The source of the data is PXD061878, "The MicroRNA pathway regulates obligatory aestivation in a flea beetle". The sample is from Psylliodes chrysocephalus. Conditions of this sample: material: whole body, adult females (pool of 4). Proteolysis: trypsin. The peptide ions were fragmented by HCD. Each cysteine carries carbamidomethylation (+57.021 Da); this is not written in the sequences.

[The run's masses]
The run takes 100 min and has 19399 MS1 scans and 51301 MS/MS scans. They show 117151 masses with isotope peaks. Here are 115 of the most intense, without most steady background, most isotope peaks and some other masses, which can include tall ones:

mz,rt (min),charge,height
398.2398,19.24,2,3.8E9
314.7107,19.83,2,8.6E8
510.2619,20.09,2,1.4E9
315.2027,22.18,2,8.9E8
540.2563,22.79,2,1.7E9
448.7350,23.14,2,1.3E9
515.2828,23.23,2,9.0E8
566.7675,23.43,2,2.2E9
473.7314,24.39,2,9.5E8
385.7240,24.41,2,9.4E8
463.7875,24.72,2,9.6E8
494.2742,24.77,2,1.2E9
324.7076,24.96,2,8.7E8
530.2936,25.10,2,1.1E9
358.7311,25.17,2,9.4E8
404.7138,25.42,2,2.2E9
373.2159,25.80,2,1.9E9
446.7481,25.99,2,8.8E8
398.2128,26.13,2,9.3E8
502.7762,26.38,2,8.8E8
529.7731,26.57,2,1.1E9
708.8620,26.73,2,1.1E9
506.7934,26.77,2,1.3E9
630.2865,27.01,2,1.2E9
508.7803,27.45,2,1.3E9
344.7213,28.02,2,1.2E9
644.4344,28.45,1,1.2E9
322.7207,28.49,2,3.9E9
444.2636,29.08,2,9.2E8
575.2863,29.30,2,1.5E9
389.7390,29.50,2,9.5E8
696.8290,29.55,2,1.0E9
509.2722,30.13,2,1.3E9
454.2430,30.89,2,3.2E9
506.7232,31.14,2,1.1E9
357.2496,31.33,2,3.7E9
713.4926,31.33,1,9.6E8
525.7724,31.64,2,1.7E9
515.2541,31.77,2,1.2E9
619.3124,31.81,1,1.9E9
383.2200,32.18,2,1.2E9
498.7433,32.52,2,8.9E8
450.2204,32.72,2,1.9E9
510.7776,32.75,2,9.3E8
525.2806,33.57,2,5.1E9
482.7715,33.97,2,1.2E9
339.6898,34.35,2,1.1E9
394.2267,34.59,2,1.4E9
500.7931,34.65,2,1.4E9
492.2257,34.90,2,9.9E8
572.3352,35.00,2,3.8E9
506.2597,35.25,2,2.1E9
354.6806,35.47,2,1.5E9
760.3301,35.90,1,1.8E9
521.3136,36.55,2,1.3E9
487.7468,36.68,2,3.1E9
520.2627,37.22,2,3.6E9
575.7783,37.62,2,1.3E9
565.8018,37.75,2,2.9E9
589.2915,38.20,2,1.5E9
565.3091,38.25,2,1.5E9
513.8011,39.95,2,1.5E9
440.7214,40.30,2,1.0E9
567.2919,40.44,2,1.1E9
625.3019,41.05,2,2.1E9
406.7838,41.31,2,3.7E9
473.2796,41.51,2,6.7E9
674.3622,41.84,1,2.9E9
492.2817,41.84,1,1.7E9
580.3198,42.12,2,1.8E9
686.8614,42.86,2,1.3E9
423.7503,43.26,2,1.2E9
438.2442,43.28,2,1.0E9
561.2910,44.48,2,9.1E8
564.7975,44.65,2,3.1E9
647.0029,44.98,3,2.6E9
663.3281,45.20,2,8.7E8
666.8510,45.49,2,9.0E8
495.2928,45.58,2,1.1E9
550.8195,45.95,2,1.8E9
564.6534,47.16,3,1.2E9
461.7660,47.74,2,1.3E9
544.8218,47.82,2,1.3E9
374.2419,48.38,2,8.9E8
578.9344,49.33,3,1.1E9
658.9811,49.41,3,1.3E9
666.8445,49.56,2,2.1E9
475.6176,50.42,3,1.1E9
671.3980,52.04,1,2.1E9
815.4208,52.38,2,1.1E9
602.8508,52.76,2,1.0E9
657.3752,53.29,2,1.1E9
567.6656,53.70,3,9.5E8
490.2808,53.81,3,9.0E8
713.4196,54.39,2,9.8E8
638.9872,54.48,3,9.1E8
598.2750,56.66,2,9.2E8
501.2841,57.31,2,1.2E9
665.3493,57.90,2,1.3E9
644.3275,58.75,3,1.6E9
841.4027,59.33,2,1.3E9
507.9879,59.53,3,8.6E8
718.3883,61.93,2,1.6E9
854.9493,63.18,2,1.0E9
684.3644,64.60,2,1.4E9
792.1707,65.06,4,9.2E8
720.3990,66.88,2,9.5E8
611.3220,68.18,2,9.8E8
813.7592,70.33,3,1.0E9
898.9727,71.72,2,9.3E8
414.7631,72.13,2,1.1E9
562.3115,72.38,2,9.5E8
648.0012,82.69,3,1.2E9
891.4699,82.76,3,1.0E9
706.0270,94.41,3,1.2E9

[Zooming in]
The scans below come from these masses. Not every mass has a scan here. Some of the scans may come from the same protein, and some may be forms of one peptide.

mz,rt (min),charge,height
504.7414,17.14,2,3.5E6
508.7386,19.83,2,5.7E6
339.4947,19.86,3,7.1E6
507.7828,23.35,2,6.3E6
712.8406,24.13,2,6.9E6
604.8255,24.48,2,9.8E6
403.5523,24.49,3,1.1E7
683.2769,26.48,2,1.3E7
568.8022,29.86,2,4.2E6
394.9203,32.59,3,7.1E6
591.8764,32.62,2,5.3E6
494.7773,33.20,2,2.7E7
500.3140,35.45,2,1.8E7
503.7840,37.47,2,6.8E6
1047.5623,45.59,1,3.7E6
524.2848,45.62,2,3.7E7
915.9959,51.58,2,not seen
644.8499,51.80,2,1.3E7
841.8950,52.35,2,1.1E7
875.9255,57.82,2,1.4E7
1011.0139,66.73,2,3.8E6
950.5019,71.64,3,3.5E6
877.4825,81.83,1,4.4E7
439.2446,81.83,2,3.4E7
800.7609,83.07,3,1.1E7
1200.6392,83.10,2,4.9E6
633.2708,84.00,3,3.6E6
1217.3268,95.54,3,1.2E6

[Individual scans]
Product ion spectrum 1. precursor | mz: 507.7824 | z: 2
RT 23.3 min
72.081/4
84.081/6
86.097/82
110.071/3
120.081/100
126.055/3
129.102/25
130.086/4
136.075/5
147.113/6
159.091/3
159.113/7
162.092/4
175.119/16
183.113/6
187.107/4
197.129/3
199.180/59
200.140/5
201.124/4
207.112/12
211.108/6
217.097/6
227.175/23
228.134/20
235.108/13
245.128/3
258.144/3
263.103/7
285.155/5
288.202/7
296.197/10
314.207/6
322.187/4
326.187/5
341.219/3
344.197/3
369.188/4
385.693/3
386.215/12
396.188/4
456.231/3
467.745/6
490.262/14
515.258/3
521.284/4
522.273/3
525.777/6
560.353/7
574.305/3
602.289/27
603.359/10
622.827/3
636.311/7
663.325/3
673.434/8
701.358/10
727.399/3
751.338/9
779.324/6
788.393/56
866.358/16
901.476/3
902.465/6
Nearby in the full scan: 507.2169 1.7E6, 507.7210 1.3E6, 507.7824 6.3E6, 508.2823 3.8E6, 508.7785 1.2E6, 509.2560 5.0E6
Top candidate: LLSVSEPNR
Certainty: 0.99
Ions assigned:
ion	m/z
imm V	72.081
imm L/I	86.097
internal SV-CO	159.113
y1	175.119
internal LS-H2O	183.113
internal SV	187.107
a2	199.180
internal LS	201.124
b2	227.175
b3-H2O	296.197
b3	314.207
y3-NH3	369.188
y7-H2O^2+	385.693
y3	386.215
y4	515.258
y5	602.289
y6	701.358
y7	788.393
y8	901.476

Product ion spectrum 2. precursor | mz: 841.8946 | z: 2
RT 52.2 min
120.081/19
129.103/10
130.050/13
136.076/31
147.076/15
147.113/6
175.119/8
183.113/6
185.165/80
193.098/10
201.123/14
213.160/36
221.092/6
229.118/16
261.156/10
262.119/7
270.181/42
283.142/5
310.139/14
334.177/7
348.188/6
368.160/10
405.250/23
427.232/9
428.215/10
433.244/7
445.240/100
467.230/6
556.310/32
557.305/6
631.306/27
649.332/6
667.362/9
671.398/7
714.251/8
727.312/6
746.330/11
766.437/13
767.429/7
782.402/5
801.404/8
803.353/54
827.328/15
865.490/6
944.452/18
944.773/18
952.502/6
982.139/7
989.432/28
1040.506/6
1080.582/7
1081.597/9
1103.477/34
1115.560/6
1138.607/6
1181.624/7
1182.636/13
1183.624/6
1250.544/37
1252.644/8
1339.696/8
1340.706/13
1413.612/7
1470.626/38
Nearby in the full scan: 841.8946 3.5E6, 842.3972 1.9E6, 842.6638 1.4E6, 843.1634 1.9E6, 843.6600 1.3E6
Top candidate: VIGYFNWGDGEPSNK
Certainty: 0.99
Ions assigned:
ion	m/z
imm F	120.081
y1-H2O	129.103
imm Y	136.076
y1	147.113
a2	185.165
internal GY-CO	193.098
b2	213.160
internal GY	221.092
y2	261.156
internal FN	262.119
b3	270.181
internal IGY	334.177
y3	348.188
internal GYF	368.160
a4	405.250
y4-H2O	427.232
y4-NH3	428.215
b4	433.244
y4	445.240
y6	631.306
y13-NH3^2+	727.312
y7	746.330
y8	803.353
y9	989.432
y10	1103.477
y11	1250.544
y12	1413.612
y13	1470.626

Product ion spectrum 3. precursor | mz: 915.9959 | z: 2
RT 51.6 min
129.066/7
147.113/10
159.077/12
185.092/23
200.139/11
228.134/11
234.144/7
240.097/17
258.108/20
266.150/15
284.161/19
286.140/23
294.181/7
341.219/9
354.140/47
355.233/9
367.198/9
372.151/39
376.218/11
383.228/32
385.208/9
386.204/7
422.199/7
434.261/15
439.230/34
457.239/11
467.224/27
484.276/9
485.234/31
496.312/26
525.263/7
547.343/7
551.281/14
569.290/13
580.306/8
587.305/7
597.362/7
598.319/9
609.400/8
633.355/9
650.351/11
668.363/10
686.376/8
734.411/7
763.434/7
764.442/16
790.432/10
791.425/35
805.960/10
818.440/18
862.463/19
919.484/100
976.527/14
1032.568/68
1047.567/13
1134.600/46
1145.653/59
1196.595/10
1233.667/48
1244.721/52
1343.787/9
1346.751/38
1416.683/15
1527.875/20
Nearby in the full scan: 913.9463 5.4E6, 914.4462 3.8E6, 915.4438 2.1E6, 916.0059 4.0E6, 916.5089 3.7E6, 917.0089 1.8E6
Top candidate: EQNIIVSASVNEITVSK
Certainty: 0.99
Ions assigned:
ion	m/z
y1	147.113
y2	234.144
b2-H2O	240.097
b2	258.108
internal NII	341.219
b3-H2O	354.140
b3	372.151
y4	434.261
a4	457.239
b4-H2O	467.224
b4	485.234
y5	547.343
b5-H2O	580.306
b5	598.319
y7	790.432
y9	976.527
y10	1047.567
y11	1134.600
y12	1233.667
y13	1346.751

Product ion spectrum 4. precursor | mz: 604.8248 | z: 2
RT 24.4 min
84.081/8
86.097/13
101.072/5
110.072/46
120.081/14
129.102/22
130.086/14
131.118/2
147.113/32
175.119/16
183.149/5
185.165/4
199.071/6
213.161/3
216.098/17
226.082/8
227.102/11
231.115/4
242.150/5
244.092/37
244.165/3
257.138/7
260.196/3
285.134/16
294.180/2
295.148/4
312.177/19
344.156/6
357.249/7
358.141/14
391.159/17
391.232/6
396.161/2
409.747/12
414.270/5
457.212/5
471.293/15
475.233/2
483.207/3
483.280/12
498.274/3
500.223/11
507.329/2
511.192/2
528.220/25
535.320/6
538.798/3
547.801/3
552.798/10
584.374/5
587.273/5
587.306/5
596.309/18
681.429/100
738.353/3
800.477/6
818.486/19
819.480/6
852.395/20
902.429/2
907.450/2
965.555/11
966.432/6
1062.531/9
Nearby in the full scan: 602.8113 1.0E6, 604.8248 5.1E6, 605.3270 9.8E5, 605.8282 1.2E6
Top candidate: NEFHPIGGPIK
Certainty: 0.99
Ions assigned:
ion	m/z
imm K-NH3	84.081
imm L/I	86.097
imm H	110.072
imm F	120.081
y1-H2O	129.102
y1-NH3	130.086
y1	147.113
a2	216.098
b2-H2O	226.082
b2	244.092
internal FH-CO	257.138
y2	260.196
internal FH	285.134
y3	357.249
b3	391.159
y8^2+	409.747
y4	414.270
y5	471.293
b9^2+	475.233
y9^2+	483.280
a4	500.223
b4-NH3	511.192
b4	528.220
internal PIGGPI	535.320
y10-H2O^2+	538.798
y10^2+	547.801
y6	584.374
p-NH3^2+	596.309
y7	681.429
b6	738.353
y8	818.486
b8	852.395
y9	965.555
b10	1062.531

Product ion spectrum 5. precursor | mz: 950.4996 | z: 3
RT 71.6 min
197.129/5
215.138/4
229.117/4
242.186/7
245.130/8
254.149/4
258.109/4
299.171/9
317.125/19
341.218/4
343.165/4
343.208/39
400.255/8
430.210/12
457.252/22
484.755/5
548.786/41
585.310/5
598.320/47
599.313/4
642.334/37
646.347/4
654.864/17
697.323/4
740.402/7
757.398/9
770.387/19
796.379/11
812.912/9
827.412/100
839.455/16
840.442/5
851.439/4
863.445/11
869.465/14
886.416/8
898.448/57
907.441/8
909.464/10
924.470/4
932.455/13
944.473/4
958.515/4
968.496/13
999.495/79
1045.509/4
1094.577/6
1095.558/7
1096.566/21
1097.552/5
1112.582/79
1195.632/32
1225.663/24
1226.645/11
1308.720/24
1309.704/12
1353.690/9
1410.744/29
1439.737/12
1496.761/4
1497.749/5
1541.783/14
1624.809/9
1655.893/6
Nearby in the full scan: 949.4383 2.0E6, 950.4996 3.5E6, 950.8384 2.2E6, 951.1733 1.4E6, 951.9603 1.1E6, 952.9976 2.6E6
Top candidate: ASLKPENVEQVIMGQILTAGQGQNPAR
Certainty: 0.99
Ions assigned:
ion	m/z
internal LT-H2O	197.129
internal LT	215.138
internal VE	229.117
internal LK	242.186
internal IM	245.130
b3-H2O	254.149
internal EQ	258.109
internal GQI	299.171
internal MGQ	317.125
internal QVI	341.218
y3	343.208
b4	400.255
internal IMGQ	430.210
y4	457.252
b9^2+	484.755
b10^2+	548.786
y5	585.310
b11^2+	598.320
y6	642.334
b12-NH3^2+	646.347
b12^2+	654.864
b7	740.402
y7	770.387
b15^2+	812.912
y8	827.412
b8	839.455
b16^2+	869.465
y9	898.448
b9	968.496
y10	999.495
y11-H2O	1094.577
y11-NH3	1095.558
b10	1096.566
y11	1112.582
b11	1195.632
y12	1225.663
b12	1308.720
y14	1410.744
b14	1496.761
y15	1541.783

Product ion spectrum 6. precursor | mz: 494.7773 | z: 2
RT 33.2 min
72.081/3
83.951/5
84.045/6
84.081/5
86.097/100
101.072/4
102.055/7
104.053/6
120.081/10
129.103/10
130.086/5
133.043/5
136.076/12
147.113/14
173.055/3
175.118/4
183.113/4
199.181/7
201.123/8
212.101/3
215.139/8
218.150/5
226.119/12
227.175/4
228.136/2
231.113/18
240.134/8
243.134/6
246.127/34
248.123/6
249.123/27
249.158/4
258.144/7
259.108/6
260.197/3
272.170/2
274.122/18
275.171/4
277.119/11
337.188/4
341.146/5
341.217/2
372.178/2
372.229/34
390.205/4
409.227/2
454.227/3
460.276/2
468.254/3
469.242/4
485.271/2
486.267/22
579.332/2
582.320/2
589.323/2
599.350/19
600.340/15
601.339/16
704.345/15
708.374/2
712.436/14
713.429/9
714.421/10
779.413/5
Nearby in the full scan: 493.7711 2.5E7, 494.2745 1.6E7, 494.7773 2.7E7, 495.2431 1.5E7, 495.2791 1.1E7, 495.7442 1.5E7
Top candidate: EFLLNPQK
Certainty: 0.99
Ions assigned:
ion	m/z
imm E-H2O	84.045
imm K-NH3	84.081
imm L/I	86.097
imm Q	101.072
a1	102.055
imm F	120.081
y1-H2O	129.103
y1-NH3	130.086
y1	147.113
internal LL-CO	199.181
internal NP	212.101
internal PQ	226.119
internal LL	227.175
internal LN	228.136
a2	249.123
y2-NH3	258.144
b2-H2O	259.108
y2	275.171
b2	277.119
internal LLN	341.217
y3	372.229
b3	390.205
y4-H2O	468.254
y4-NH3	469.242
b4-H2O	485.271
y4	486.267
y5-NH3	582.320
y5	599.350
y6	712.436

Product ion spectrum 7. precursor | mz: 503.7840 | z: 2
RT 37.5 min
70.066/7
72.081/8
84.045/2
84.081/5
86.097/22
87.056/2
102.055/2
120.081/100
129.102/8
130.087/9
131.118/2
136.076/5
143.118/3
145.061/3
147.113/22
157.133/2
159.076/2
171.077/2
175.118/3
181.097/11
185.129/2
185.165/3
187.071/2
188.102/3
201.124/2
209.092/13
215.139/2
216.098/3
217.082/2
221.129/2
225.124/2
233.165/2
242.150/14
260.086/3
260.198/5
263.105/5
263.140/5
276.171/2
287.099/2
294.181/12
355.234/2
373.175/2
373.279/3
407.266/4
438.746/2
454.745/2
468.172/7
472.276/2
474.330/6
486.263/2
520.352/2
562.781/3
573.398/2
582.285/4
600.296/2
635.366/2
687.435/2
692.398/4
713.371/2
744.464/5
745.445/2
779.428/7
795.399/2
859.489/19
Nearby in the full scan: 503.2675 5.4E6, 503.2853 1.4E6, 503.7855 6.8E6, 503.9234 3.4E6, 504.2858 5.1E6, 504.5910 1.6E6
Top candidate: EVGSNLLFK
Certainty: 0.98
Ions assigned:
ion	m/z
imm V	72.081
imm E-H2O	84.045
imm K-NH3	84.081
imm L/I	86.097
imm N	87.056
a1	102.055
imm F	120.081
y1-H2O	129.102
y1-NH3	130.087
internal GS	145.061
y1	147.113
a2	201.124
y2-H2O	276.171
y2	294.181
b4	373.175
y3	407.266
y4	520.352
b6-H2O	582.285
b6	600.296
b7	713.371
y8-H2O	859.489

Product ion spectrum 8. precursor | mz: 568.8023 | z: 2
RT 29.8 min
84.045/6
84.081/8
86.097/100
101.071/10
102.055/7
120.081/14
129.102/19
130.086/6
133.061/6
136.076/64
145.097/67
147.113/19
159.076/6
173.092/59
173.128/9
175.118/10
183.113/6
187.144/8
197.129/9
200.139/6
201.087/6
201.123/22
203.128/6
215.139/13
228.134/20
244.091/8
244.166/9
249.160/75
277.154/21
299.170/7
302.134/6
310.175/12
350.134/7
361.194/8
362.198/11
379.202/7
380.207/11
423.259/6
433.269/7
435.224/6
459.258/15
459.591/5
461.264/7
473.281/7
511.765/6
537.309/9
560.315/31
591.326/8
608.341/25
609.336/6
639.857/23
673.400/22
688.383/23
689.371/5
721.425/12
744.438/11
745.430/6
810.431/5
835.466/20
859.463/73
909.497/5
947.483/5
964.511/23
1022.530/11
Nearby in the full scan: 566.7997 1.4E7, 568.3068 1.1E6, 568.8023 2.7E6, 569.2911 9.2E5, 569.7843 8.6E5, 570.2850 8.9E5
Top candidate: TAENLANLYK
Certainty: 0.99
Ions assigned:
ion	m/z
imm E-H2O	84.045
imm K-NH3	84.081
imm L/I	86.097
imm E	102.055
y1-H2O	129.102
y1-NH3	130.086
imm Y	136.076
a2	145.097
y1	147.113
b2	173.092
internal NL-CO	200.139
internal AE	201.087
internal NL	228.134
internal EN	244.091
internal LY-CO	249.160
internal LY	277.154
internal NLA	299.170
b3	302.134
y2	310.175
y3	423.259
y5	608.341
y6	721.425
y7	835.466
y8-NH3	947.483
y8	964.511

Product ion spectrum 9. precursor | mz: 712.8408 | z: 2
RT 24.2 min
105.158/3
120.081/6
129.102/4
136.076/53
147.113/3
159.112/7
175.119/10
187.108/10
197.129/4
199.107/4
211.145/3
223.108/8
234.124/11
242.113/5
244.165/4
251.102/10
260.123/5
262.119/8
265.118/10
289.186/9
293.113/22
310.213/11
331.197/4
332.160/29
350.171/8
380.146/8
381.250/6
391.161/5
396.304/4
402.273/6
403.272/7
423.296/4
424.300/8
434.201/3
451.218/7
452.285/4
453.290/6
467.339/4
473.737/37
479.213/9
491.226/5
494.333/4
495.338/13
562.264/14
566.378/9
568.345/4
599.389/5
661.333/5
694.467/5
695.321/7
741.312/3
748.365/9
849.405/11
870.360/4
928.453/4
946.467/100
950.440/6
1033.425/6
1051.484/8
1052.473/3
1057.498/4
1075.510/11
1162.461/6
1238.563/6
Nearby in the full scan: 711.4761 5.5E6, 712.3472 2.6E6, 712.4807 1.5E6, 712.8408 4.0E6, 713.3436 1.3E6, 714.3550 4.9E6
Top candidate: VSYEPTSVACSPK
Certainty: 0.99
Ions assigned:
ion	m/z
y1-H2O	129.102
imm Y	136.076
y1	147.113
a2	159.112
b2	187.108
internal PT	199.107
internal SY-CO	223.108
y2	244.165
internal SY	251.102
internal YE-CO	265.118
internal YE	293.113
y3	331.197
b3-H2O	332.160
b3	350.171
internal SYE	380.146
a4	451.218
y9^2+	473.737
b4	479.213
y4	491.226
y5	562.264
y6	661.333
y7	748.365
y8	849.405
y9-H2O	928.453
y9	946.467
y10-H2O	1057.498
y10	1075.510
y11	1238.563

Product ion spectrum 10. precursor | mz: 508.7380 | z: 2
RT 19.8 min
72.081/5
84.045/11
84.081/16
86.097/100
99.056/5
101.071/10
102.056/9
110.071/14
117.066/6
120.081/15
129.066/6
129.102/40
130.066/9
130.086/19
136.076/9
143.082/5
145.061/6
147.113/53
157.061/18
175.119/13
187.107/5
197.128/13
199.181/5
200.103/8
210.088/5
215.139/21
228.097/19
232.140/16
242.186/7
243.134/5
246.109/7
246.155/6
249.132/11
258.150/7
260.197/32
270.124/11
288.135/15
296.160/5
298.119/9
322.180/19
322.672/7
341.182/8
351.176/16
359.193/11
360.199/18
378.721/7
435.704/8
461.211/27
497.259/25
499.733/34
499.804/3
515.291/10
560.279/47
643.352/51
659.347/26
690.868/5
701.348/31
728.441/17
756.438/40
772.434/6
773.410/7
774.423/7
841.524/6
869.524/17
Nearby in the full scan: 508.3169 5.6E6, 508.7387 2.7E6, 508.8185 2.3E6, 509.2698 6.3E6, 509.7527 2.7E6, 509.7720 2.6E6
Top candidate: EWGFHNAR
Certainty: 0.99
Ions assigned:
ion	m/z
imm E-H2O	84.045
a1	102.056
imm H	110.071
imm F	120.081
y1	175.119
y2	246.155
y4^2+	249.132
a2	288.135
b2-H2O	298.119
y5^2+	322.672
y6^2+	351.176
y3	360.199
y7-NH3^2+	435.704
y4	497.259
p-H2O^2+	499.733
y6	701.348
Probably co-isolated: GSTLVVGGDGR (2+, m/z 509.27): b2 145.061, y2 232.140, b3 246.109, b4 359.193, y5 461.211, y6 560.279, y7 659.347, y8 772.434

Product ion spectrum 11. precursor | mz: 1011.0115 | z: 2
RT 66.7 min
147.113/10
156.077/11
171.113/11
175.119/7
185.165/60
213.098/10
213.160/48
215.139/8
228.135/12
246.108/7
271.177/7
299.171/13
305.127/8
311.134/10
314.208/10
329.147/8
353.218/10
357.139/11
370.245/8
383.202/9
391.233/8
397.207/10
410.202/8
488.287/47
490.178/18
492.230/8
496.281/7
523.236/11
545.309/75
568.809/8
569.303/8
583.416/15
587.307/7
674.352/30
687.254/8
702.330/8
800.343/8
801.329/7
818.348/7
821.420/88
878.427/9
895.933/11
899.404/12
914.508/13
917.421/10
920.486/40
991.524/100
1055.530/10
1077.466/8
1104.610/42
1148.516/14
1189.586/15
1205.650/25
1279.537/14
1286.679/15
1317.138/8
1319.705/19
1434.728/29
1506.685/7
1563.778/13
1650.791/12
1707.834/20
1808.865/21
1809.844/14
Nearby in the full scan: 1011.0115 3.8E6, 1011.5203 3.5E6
Top candidate: VITGSEDNTIAVFEGPPFK
Certainty: 0.99
Ions assigned:
ion	m/z
y1	147.113
internal AV	171.113
a2	185.165
b2	213.160
internal IT	215.139
internal TGS	246.108
b3	314.208
b4-H2O	353.218
y3	391.233
y4	488.287
y5	545.309
b6	587.307
y6	674.352
b7	702.330
y7	821.420
y17-H2O^2+	895.933
b9-H2O	899.404
b9	917.421
y8	920.486
y9	991.524
y10	1104.610
y11	1205.650
y12	1319.705
y13	1434.728
y14	1563.778
y15	1650.791
y16	1707.834
y17	1808.865

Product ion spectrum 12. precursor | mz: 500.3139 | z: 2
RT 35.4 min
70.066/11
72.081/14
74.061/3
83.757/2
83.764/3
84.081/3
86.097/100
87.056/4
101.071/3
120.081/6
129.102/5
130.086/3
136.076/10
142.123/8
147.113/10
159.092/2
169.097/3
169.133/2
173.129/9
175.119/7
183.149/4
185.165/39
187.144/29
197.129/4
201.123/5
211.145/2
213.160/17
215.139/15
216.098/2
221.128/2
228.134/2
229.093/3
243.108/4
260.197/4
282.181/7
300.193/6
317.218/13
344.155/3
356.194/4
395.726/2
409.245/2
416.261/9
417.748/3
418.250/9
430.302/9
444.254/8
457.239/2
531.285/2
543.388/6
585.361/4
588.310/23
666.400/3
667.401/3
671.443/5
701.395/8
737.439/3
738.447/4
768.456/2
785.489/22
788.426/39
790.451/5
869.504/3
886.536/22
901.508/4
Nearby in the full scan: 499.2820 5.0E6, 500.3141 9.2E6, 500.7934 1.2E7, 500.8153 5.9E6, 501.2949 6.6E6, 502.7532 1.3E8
Top candidate: ITNQLLGLK
Certainty: 0.99
Ions assigned:
ion	m/z
imm T	74.061
imm K-NH3	84.081
imm L/I	86.097
imm N	87.056
imm Q	101.071
y1-H2O	129.102
y1-NH3	130.086
y1	147.113
a2	187.144
b2-H2O	197.129
b2	215.139
internal TN	216.098
internal NQ	243.108
y2	260.197
y3-NH3	300.193
y3	317.218
internal TNQ	344.155
internal NQL	356.194
y4	430.302
b4	457.239
y5	543.388
y6	671.443
y7-NH3	768.456
y7	785.489
y8-NH3	869.504
y8	886.536
Probably co-isolated: VLSIGDGIAR (2+, m/z 500.79): y1 175.119, b2 213.160, y4 416.261, y5 531.285, y6 588.310, y7 701.395, y8 788.426, y9 901.508

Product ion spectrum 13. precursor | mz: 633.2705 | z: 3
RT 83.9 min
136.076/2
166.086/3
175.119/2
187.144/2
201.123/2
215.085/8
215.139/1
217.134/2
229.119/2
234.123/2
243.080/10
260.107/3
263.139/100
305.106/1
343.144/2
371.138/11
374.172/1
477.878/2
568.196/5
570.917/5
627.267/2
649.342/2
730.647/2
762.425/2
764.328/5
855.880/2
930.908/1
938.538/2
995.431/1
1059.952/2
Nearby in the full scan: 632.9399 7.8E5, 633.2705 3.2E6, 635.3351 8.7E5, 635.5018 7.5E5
Top candidate: no peptide assigned

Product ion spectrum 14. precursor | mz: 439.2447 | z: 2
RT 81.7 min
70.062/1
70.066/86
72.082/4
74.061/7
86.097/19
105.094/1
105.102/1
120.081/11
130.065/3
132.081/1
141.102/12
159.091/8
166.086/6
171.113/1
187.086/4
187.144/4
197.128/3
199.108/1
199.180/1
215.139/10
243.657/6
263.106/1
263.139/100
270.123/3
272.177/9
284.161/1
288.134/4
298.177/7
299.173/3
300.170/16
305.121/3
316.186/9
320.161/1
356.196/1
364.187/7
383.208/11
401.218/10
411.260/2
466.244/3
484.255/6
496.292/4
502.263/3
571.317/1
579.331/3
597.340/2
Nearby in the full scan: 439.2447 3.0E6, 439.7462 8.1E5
Top candidate: LWTITPF
Certainty: 0.98
Ions assigned:
ion	m/z
imm P	70.066
imm T	74.061
imm L/I	86.097
imm F	120.081
imm W	159.091
y1	166.086
internal TP-CO	171.113
internal TI-CO	187.144
internal TI-H2O	197.128
internal TP	199.108
internal TI	215.139
y2	263.139
internal WT-H2O	270.123
a2	272.177
internal WT	288.134
internal TIT-H2O	298.177
b2	300.170
internal TIT	316.186
y3	364.187
b3-H2O	383.208
b3	401.218
b4-H2O	496.292
internal WTIT	502.263
b5-H2O	597.340

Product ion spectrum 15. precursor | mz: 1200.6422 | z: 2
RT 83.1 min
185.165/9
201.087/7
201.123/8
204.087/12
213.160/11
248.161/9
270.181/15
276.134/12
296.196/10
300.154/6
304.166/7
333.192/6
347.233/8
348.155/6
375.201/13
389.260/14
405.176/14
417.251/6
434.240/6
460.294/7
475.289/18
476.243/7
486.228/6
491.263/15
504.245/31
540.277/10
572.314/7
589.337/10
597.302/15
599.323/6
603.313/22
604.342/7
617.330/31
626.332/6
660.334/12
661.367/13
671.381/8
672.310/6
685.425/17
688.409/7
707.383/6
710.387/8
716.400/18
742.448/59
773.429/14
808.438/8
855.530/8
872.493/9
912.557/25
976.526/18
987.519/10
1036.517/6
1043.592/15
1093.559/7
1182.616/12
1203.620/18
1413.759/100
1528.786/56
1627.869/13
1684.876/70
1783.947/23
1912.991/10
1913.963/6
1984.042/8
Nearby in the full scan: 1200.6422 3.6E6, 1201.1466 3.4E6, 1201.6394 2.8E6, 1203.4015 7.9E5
Top candidate: IVGFAEVGVDPLCMGIGPIGAVTK
Certainty: 0.99
Ions assigned:
ion	m/z
a2	185.165
internal AE	201.087
internal VT	201.123
b2	213.160
y2	248.161
b3	270.181
internal GFA	276.134
internal AEV	300.154
internal VGF	304.166
y3	347.233
internal FAE	348.155
internal VGFA	375.201
internal GFAE	405.176
b4	417.251
y5	475.289
a6	589.337
b6-H2O	599.323
b6	617.330
y7	685.425
a7	688.409
y14^2+	707.383
b7	716.400
y8	742.448
b8	773.429
y9	855.530
b9	872.493
y10	912.557
b10	987.519
y11	1043.592
y12	1203.620
y14	1413.759
y15	1528.786
y16	1627.869
y17	1684.876
y18	1783.947
y19	1912.991
y20	1984.042

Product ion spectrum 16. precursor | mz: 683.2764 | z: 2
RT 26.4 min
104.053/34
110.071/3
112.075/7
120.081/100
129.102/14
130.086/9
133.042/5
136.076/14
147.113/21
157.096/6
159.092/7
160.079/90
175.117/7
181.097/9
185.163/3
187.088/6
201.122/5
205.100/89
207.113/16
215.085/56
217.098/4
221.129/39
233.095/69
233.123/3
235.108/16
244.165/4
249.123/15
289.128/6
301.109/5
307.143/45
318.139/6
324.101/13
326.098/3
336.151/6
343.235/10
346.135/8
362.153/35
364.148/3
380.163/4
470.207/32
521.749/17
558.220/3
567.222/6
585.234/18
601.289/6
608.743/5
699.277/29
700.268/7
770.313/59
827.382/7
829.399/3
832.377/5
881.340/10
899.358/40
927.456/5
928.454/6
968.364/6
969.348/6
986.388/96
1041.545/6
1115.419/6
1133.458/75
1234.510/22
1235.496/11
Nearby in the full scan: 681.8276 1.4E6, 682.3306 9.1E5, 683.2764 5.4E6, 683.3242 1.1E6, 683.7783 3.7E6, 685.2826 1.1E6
Top candidate: MTFSEANDYCK
Certainty: 0.99
Ions assigned:
ion	m/z
imm M	104.053
imm F	120.081
y1-H2O	129.102
y1-NH3	130.086
imm C(cam)	133.042
imm Y	136.076
y1	147.113
a2	205.100
internal FS-CO	207.113
b2-H2O	215.085
internal FS-H2O	217.098
internal TF-CO	221.129
b2	233.095
internal FS	235.108
internal TF	249.123
y2	307.143
internal YC	324.101
b3-H2O	362.153
internal FSE	364.148
b3	380.163
y3	470.207
y4-H2O	567.222
y4	585.234
y5	699.277
y6	770.313
y7-H2O	881.340
y7	899.358
y8	986.388
y9	1133.458
y10	1234.510

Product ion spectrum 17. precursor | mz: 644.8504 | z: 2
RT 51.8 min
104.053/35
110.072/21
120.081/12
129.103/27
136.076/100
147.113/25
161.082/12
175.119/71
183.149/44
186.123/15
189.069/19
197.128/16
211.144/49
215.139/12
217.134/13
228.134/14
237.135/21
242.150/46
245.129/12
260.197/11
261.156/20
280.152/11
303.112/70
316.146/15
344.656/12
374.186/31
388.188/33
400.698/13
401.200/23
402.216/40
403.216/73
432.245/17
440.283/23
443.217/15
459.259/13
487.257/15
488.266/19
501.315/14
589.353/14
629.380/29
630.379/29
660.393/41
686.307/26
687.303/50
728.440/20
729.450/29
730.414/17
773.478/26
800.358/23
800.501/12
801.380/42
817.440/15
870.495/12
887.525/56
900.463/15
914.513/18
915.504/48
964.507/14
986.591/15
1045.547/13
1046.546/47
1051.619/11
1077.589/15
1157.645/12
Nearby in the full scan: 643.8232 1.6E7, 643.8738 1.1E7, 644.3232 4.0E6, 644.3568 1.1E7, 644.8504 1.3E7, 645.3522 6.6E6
Top candidate: MGNVNLADTLLK
Certainty: 0.99
Ions assigned:
ion	m/z
imm M	104.053
y1-H2O	129.103
y1	147.113
b2	189.069
y2	260.197
b3	303.112
internal LADT	401.200
y5	589.353
y6	660.393
y7	773.478
y8-NH3	870.495
y8	887.525
y9	986.591
y11	1157.645

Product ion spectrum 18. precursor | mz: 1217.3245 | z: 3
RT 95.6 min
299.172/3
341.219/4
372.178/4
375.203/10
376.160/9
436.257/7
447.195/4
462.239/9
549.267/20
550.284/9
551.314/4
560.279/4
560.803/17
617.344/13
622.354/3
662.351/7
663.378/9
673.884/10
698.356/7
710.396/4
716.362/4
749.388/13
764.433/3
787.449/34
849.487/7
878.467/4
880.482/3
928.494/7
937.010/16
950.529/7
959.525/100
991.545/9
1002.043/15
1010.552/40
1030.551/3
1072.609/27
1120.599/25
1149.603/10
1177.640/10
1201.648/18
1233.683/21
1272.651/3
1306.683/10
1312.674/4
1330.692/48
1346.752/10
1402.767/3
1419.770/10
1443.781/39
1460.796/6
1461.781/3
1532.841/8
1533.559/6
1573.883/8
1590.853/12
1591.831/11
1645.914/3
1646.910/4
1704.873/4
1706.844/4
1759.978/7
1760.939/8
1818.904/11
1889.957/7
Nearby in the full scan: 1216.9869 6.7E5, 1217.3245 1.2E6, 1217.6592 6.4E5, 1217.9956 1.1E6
Top candidate: no peptide assigned

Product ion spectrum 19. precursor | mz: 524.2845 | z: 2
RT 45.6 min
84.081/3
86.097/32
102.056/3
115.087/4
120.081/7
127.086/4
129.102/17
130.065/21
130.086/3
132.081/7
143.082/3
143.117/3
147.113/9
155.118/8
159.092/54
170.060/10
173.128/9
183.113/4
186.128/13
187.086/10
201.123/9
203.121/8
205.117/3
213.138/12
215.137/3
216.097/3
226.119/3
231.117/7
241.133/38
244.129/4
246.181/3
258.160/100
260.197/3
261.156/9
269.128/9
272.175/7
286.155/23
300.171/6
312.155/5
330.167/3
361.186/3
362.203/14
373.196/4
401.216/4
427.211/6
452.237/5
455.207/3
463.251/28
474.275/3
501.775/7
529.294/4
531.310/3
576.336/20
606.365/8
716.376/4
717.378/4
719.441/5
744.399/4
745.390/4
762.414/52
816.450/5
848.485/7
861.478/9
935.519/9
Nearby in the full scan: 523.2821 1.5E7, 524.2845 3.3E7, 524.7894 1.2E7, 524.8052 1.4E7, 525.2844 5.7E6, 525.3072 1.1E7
Top candidate: WVWLTTNK
Certainty: 0.99
Ions assigned:
ion	m/z
imm K-NH3	84.081
imm L/I	86.097
y1-H2O	129.102
y1-NH3	130.086
y1	147.113
imm W	159.092
internal LT	215.137
internal TN	216.097
y2-NH3	244.129
a2	258.160
y2	261.156
internal WL-CO	272.175
b2	286.155
internal WL	300.171
y3	362.203
y6-NH3^2+	373.196
internal WLT	401.216
y4	463.251
y5	576.336
y6-H2O	744.399
y6-NH3	745.390
y6	762.414
y7	861.478

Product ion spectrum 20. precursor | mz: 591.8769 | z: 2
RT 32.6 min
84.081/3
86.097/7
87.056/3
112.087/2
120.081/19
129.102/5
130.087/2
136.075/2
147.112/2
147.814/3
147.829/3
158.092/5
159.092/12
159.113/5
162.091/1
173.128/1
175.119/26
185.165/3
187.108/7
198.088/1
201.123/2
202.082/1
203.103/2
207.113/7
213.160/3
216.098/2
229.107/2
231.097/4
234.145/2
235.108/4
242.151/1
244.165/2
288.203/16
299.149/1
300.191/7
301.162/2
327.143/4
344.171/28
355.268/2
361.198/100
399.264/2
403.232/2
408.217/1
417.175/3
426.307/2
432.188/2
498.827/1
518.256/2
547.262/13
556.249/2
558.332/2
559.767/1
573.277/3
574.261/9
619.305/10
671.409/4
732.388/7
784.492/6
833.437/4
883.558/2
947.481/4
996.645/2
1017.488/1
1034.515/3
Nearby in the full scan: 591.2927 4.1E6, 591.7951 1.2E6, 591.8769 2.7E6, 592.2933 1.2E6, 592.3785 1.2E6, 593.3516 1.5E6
Top candidate: SVLVIIDAKPK
Certainty: 0.90
Ions assigned:
ion	m/z
imm K-NH3	84.081
imm L/I	86.097
y1-H2O	129.102
y1-NH3	130.087
y1	147.112
a2	159.113
b2	187.108
y2	244.165
b3	300.191
b4	399.264
y9^2+	498.827
y6	671.409
y7	784.492
y8	883.558
y9	996.645

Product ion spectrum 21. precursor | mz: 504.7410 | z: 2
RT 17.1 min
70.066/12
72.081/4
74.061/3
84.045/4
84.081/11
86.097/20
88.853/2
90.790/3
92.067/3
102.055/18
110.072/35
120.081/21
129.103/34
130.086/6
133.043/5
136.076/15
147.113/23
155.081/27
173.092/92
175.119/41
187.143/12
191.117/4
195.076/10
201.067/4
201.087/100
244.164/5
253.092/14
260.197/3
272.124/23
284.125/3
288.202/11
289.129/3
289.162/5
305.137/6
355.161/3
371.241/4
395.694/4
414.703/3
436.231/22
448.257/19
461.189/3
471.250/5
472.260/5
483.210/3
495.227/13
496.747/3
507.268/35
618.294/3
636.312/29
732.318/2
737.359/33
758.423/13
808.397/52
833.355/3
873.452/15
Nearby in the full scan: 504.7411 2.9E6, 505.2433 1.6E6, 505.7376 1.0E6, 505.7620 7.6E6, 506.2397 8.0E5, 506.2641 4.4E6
Top candidate: AEATEAFNR
Certainty: 0.99
Ions assigned:
ion	m/z
imm T	74.061
imm E-H2O	84.045
imm E	102.055
imm F	120.081
a2	173.092
y1	175.119
b2	201.087
b3	272.124
y2	289.162
b4-H2O	355.161
y7-H2O^2+	395.694
y3	436.231
y4	507.268
y5-H2O	618.294
y5	636.312
y6	737.359
y7	808.397

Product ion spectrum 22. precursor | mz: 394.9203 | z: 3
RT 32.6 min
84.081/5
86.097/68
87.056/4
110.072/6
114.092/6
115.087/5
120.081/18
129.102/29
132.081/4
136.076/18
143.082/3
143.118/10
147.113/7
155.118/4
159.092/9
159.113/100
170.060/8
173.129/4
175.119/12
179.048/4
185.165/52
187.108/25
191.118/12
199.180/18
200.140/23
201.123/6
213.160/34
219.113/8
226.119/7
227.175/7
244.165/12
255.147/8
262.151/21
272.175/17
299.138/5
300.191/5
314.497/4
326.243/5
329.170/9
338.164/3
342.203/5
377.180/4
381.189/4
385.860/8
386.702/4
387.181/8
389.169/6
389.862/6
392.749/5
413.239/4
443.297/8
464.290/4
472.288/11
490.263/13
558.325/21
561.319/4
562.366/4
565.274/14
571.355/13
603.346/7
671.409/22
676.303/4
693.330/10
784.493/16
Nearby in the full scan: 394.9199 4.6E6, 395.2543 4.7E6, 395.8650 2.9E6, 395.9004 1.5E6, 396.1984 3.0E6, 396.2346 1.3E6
The same neutral mass as scan 20, in a different charge state and at about the same time. Recurring here: that scan's b2, b3, y1, y2, y6 and y7.
Top candidate: SVLVIIDAKPK
Certainty: 0.99
Ions assigned:
ion	m/z
imm K-NH3	84.081
imm L/I	86.097
y1-H2O	129.102
y1	147.113
a2	159.113
b2	187.108
y2	244.165
b3	300.191
internal LVI	326.243
internal IID	342.203
y7^2+	392.749
internal IIDA	413.239
y4	443.297
y5	558.325
y6	671.409
y7	784.493

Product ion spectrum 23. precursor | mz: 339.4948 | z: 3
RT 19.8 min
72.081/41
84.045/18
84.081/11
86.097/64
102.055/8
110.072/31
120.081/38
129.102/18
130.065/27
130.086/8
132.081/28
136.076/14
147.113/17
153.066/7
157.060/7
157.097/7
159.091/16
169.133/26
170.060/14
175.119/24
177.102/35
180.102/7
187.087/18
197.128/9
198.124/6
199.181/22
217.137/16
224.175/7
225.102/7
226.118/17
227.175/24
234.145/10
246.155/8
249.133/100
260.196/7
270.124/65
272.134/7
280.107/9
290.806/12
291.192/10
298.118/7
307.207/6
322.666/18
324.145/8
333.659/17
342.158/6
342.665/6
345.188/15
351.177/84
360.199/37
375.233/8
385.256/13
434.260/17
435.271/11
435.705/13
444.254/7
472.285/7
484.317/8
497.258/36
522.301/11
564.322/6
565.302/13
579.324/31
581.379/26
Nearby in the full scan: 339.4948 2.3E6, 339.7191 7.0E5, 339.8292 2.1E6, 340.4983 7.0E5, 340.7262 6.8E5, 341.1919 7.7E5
The same neutral mass as scan 10, in a different charge state and at about the same time. Recurring here: scan 10's y1, y2, y3, y4, y4^2+, y5^2+ and y6^2+.
Top candidate: EWGFHNAR
Certainty: 0.99
Ions assigned:
ion	m/z
imm E-H2O	84.045
a1	102.055
imm H	110.072
imm F	120.081
imm W	159.091
y1	175.119
y2	246.155
y4^2+	249.133
b2-H2O	298.118
y5^2+	322.666
internal GFH	342.158
y6-NH3^2+	342.665
y6^2+	351.177
y3	360.199
y7-NH3^2+	435.705
y4	497.258

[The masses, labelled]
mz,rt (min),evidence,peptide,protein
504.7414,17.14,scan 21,AEATEAFNR,Glucosidase 2 subunit beta (A0A9P0G9I6)
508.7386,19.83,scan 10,EWGFHNAR,Actin-interacting protein 1 (A0A9P0GHV1)
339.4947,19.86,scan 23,EWGFHNAR,Actin-interacting protein 1 (A0A9P0GHV1)
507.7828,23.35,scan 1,LLSVSEPNR,Glucosidase 2 subunit beta (A0A9P0G9I6)
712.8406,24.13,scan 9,VSYEPTSVACSPK,Actin-interacting protein 1 (A0A9P0GHV1)
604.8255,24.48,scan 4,NEFHPIGGPIK,Actin-interacting protein 1 (A0A9P0GHV1)
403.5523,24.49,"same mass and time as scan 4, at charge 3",NEFHPIGGPIK,Actin-interacting protein 1 (A0A9P0GHV1)
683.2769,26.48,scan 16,MTFSEANDYCK,C-type lectin domain-containing protein (A0A9P0CV04)
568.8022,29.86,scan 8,TAENLANLYK,Acetyl-CoA acetyltransferase (A0A9P0D4J6)
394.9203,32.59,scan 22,SVLVIIDAKPK,26S proteasome non-ATPase regulatory subunit 7 (A0A9P0GCT7)
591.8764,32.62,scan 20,SVLVIIDAKPK,26S proteasome non-ATPase regulatory subunit 7 (A0A9P0GCT7)
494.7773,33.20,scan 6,EFLLNPQK,C-type lectin domain-containing protein (A0A9P0CV04)
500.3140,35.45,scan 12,ITNQLLGLK,26S proteasome non-ATPase regulatory subunit 7 (A0A9P0GCT7)
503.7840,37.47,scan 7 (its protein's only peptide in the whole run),EVGSNLLFK,C2H2-type domain-containing protein (A0A9P0GD36) (rests on one peptide)
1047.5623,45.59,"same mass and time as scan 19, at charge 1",WVWLTTNK,C-type lectin domain-containing protein (A0A9P0CV04)
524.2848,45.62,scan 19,WVWLTTNK,C-type lectin domain-containing protein (A0A9P0CV04)
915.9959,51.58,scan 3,EQNIIVSASVNEITVSK,Actin-interacting protein 1 (A0A9P0GHV1)
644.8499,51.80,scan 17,MGNVNLADTLLK,Acetyl-CoA acetyltransferase (A0A9P0D4J6)
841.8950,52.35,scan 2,VIGYFNWGDGEPSNK,C-type lectin domain-containing protein (A0A9P0CV04)
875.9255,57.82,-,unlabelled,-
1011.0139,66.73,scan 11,VITGSEDNTIAVFEGPPFK,Actin-interacting protein 1 (A0A9P0GHV1)
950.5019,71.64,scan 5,ASLKPENVEQVIMGQILTAGQGQNPAR,Acetyl-CoA acetyltransferase (A0A9P0D4J6)
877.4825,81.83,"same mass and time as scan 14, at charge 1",LWTITPF,Actin-interacting protein 1 (A0A9P0GHV1)
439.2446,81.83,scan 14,LWTITPF,Actin-interacting protein 1 (A0A9P0GHV1)
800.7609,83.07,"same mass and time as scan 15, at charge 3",IVGFAEVGVDPLCMGIGPIGAVTK,Acetyl-CoA acetyltransferase (A0A9P0D4J6)
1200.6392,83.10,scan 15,IVGFAEVGVDPLCMGIGPIGAVTK,Acetyl-CoA acetyltransferase (A0A9P0D4J6)
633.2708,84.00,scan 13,unlabelled,-
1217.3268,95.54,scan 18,unlabelled,-

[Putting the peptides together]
- Scans 1 and 21: 2 peptides of Glucosidase 2 subunit beta (PSYICH_LOCUS3215, A0A9P0G9I6). These scans cover residues 228-236 and 498-506 of its 534 residues.
- Scans 2, 6, 16 and 19: 4 peptides of C-type lectin domain-containing protein (PSYICH_LOCUS7858, A0A9P0CV04). These scans cover residues 36-54 and 101-123 of its 162 residues.
- Scans 3, 4, 9, 10, 11, 14 and 23: 6 peptides of Actin-interacting protein 1 (PSYICH_LOCUS10029, A0A9P0GHV1). These scans cover residues 96-106, 162-180, 413-429, 439-451, 522-529 and 596-602 of its 602 residues.
- Scans 5, 8, 15 and 17: 4 peptides of Acetyl-CoA acetyltransferase (PSYICH_LOCUS11984, A0A9P0D4J6). These scans cover residues 41-67, 132-143, 159-168 and 272-295 of its 388 residues.
- Scans 12, 20 and 22: 2 peptides of 26S proteasome non-ATPase regulatory subunit 7 (PSYICH_LOCUS5994, A0A9P0GCT7). These scans cover residues 122-132 and 194-202 of its 330 residues.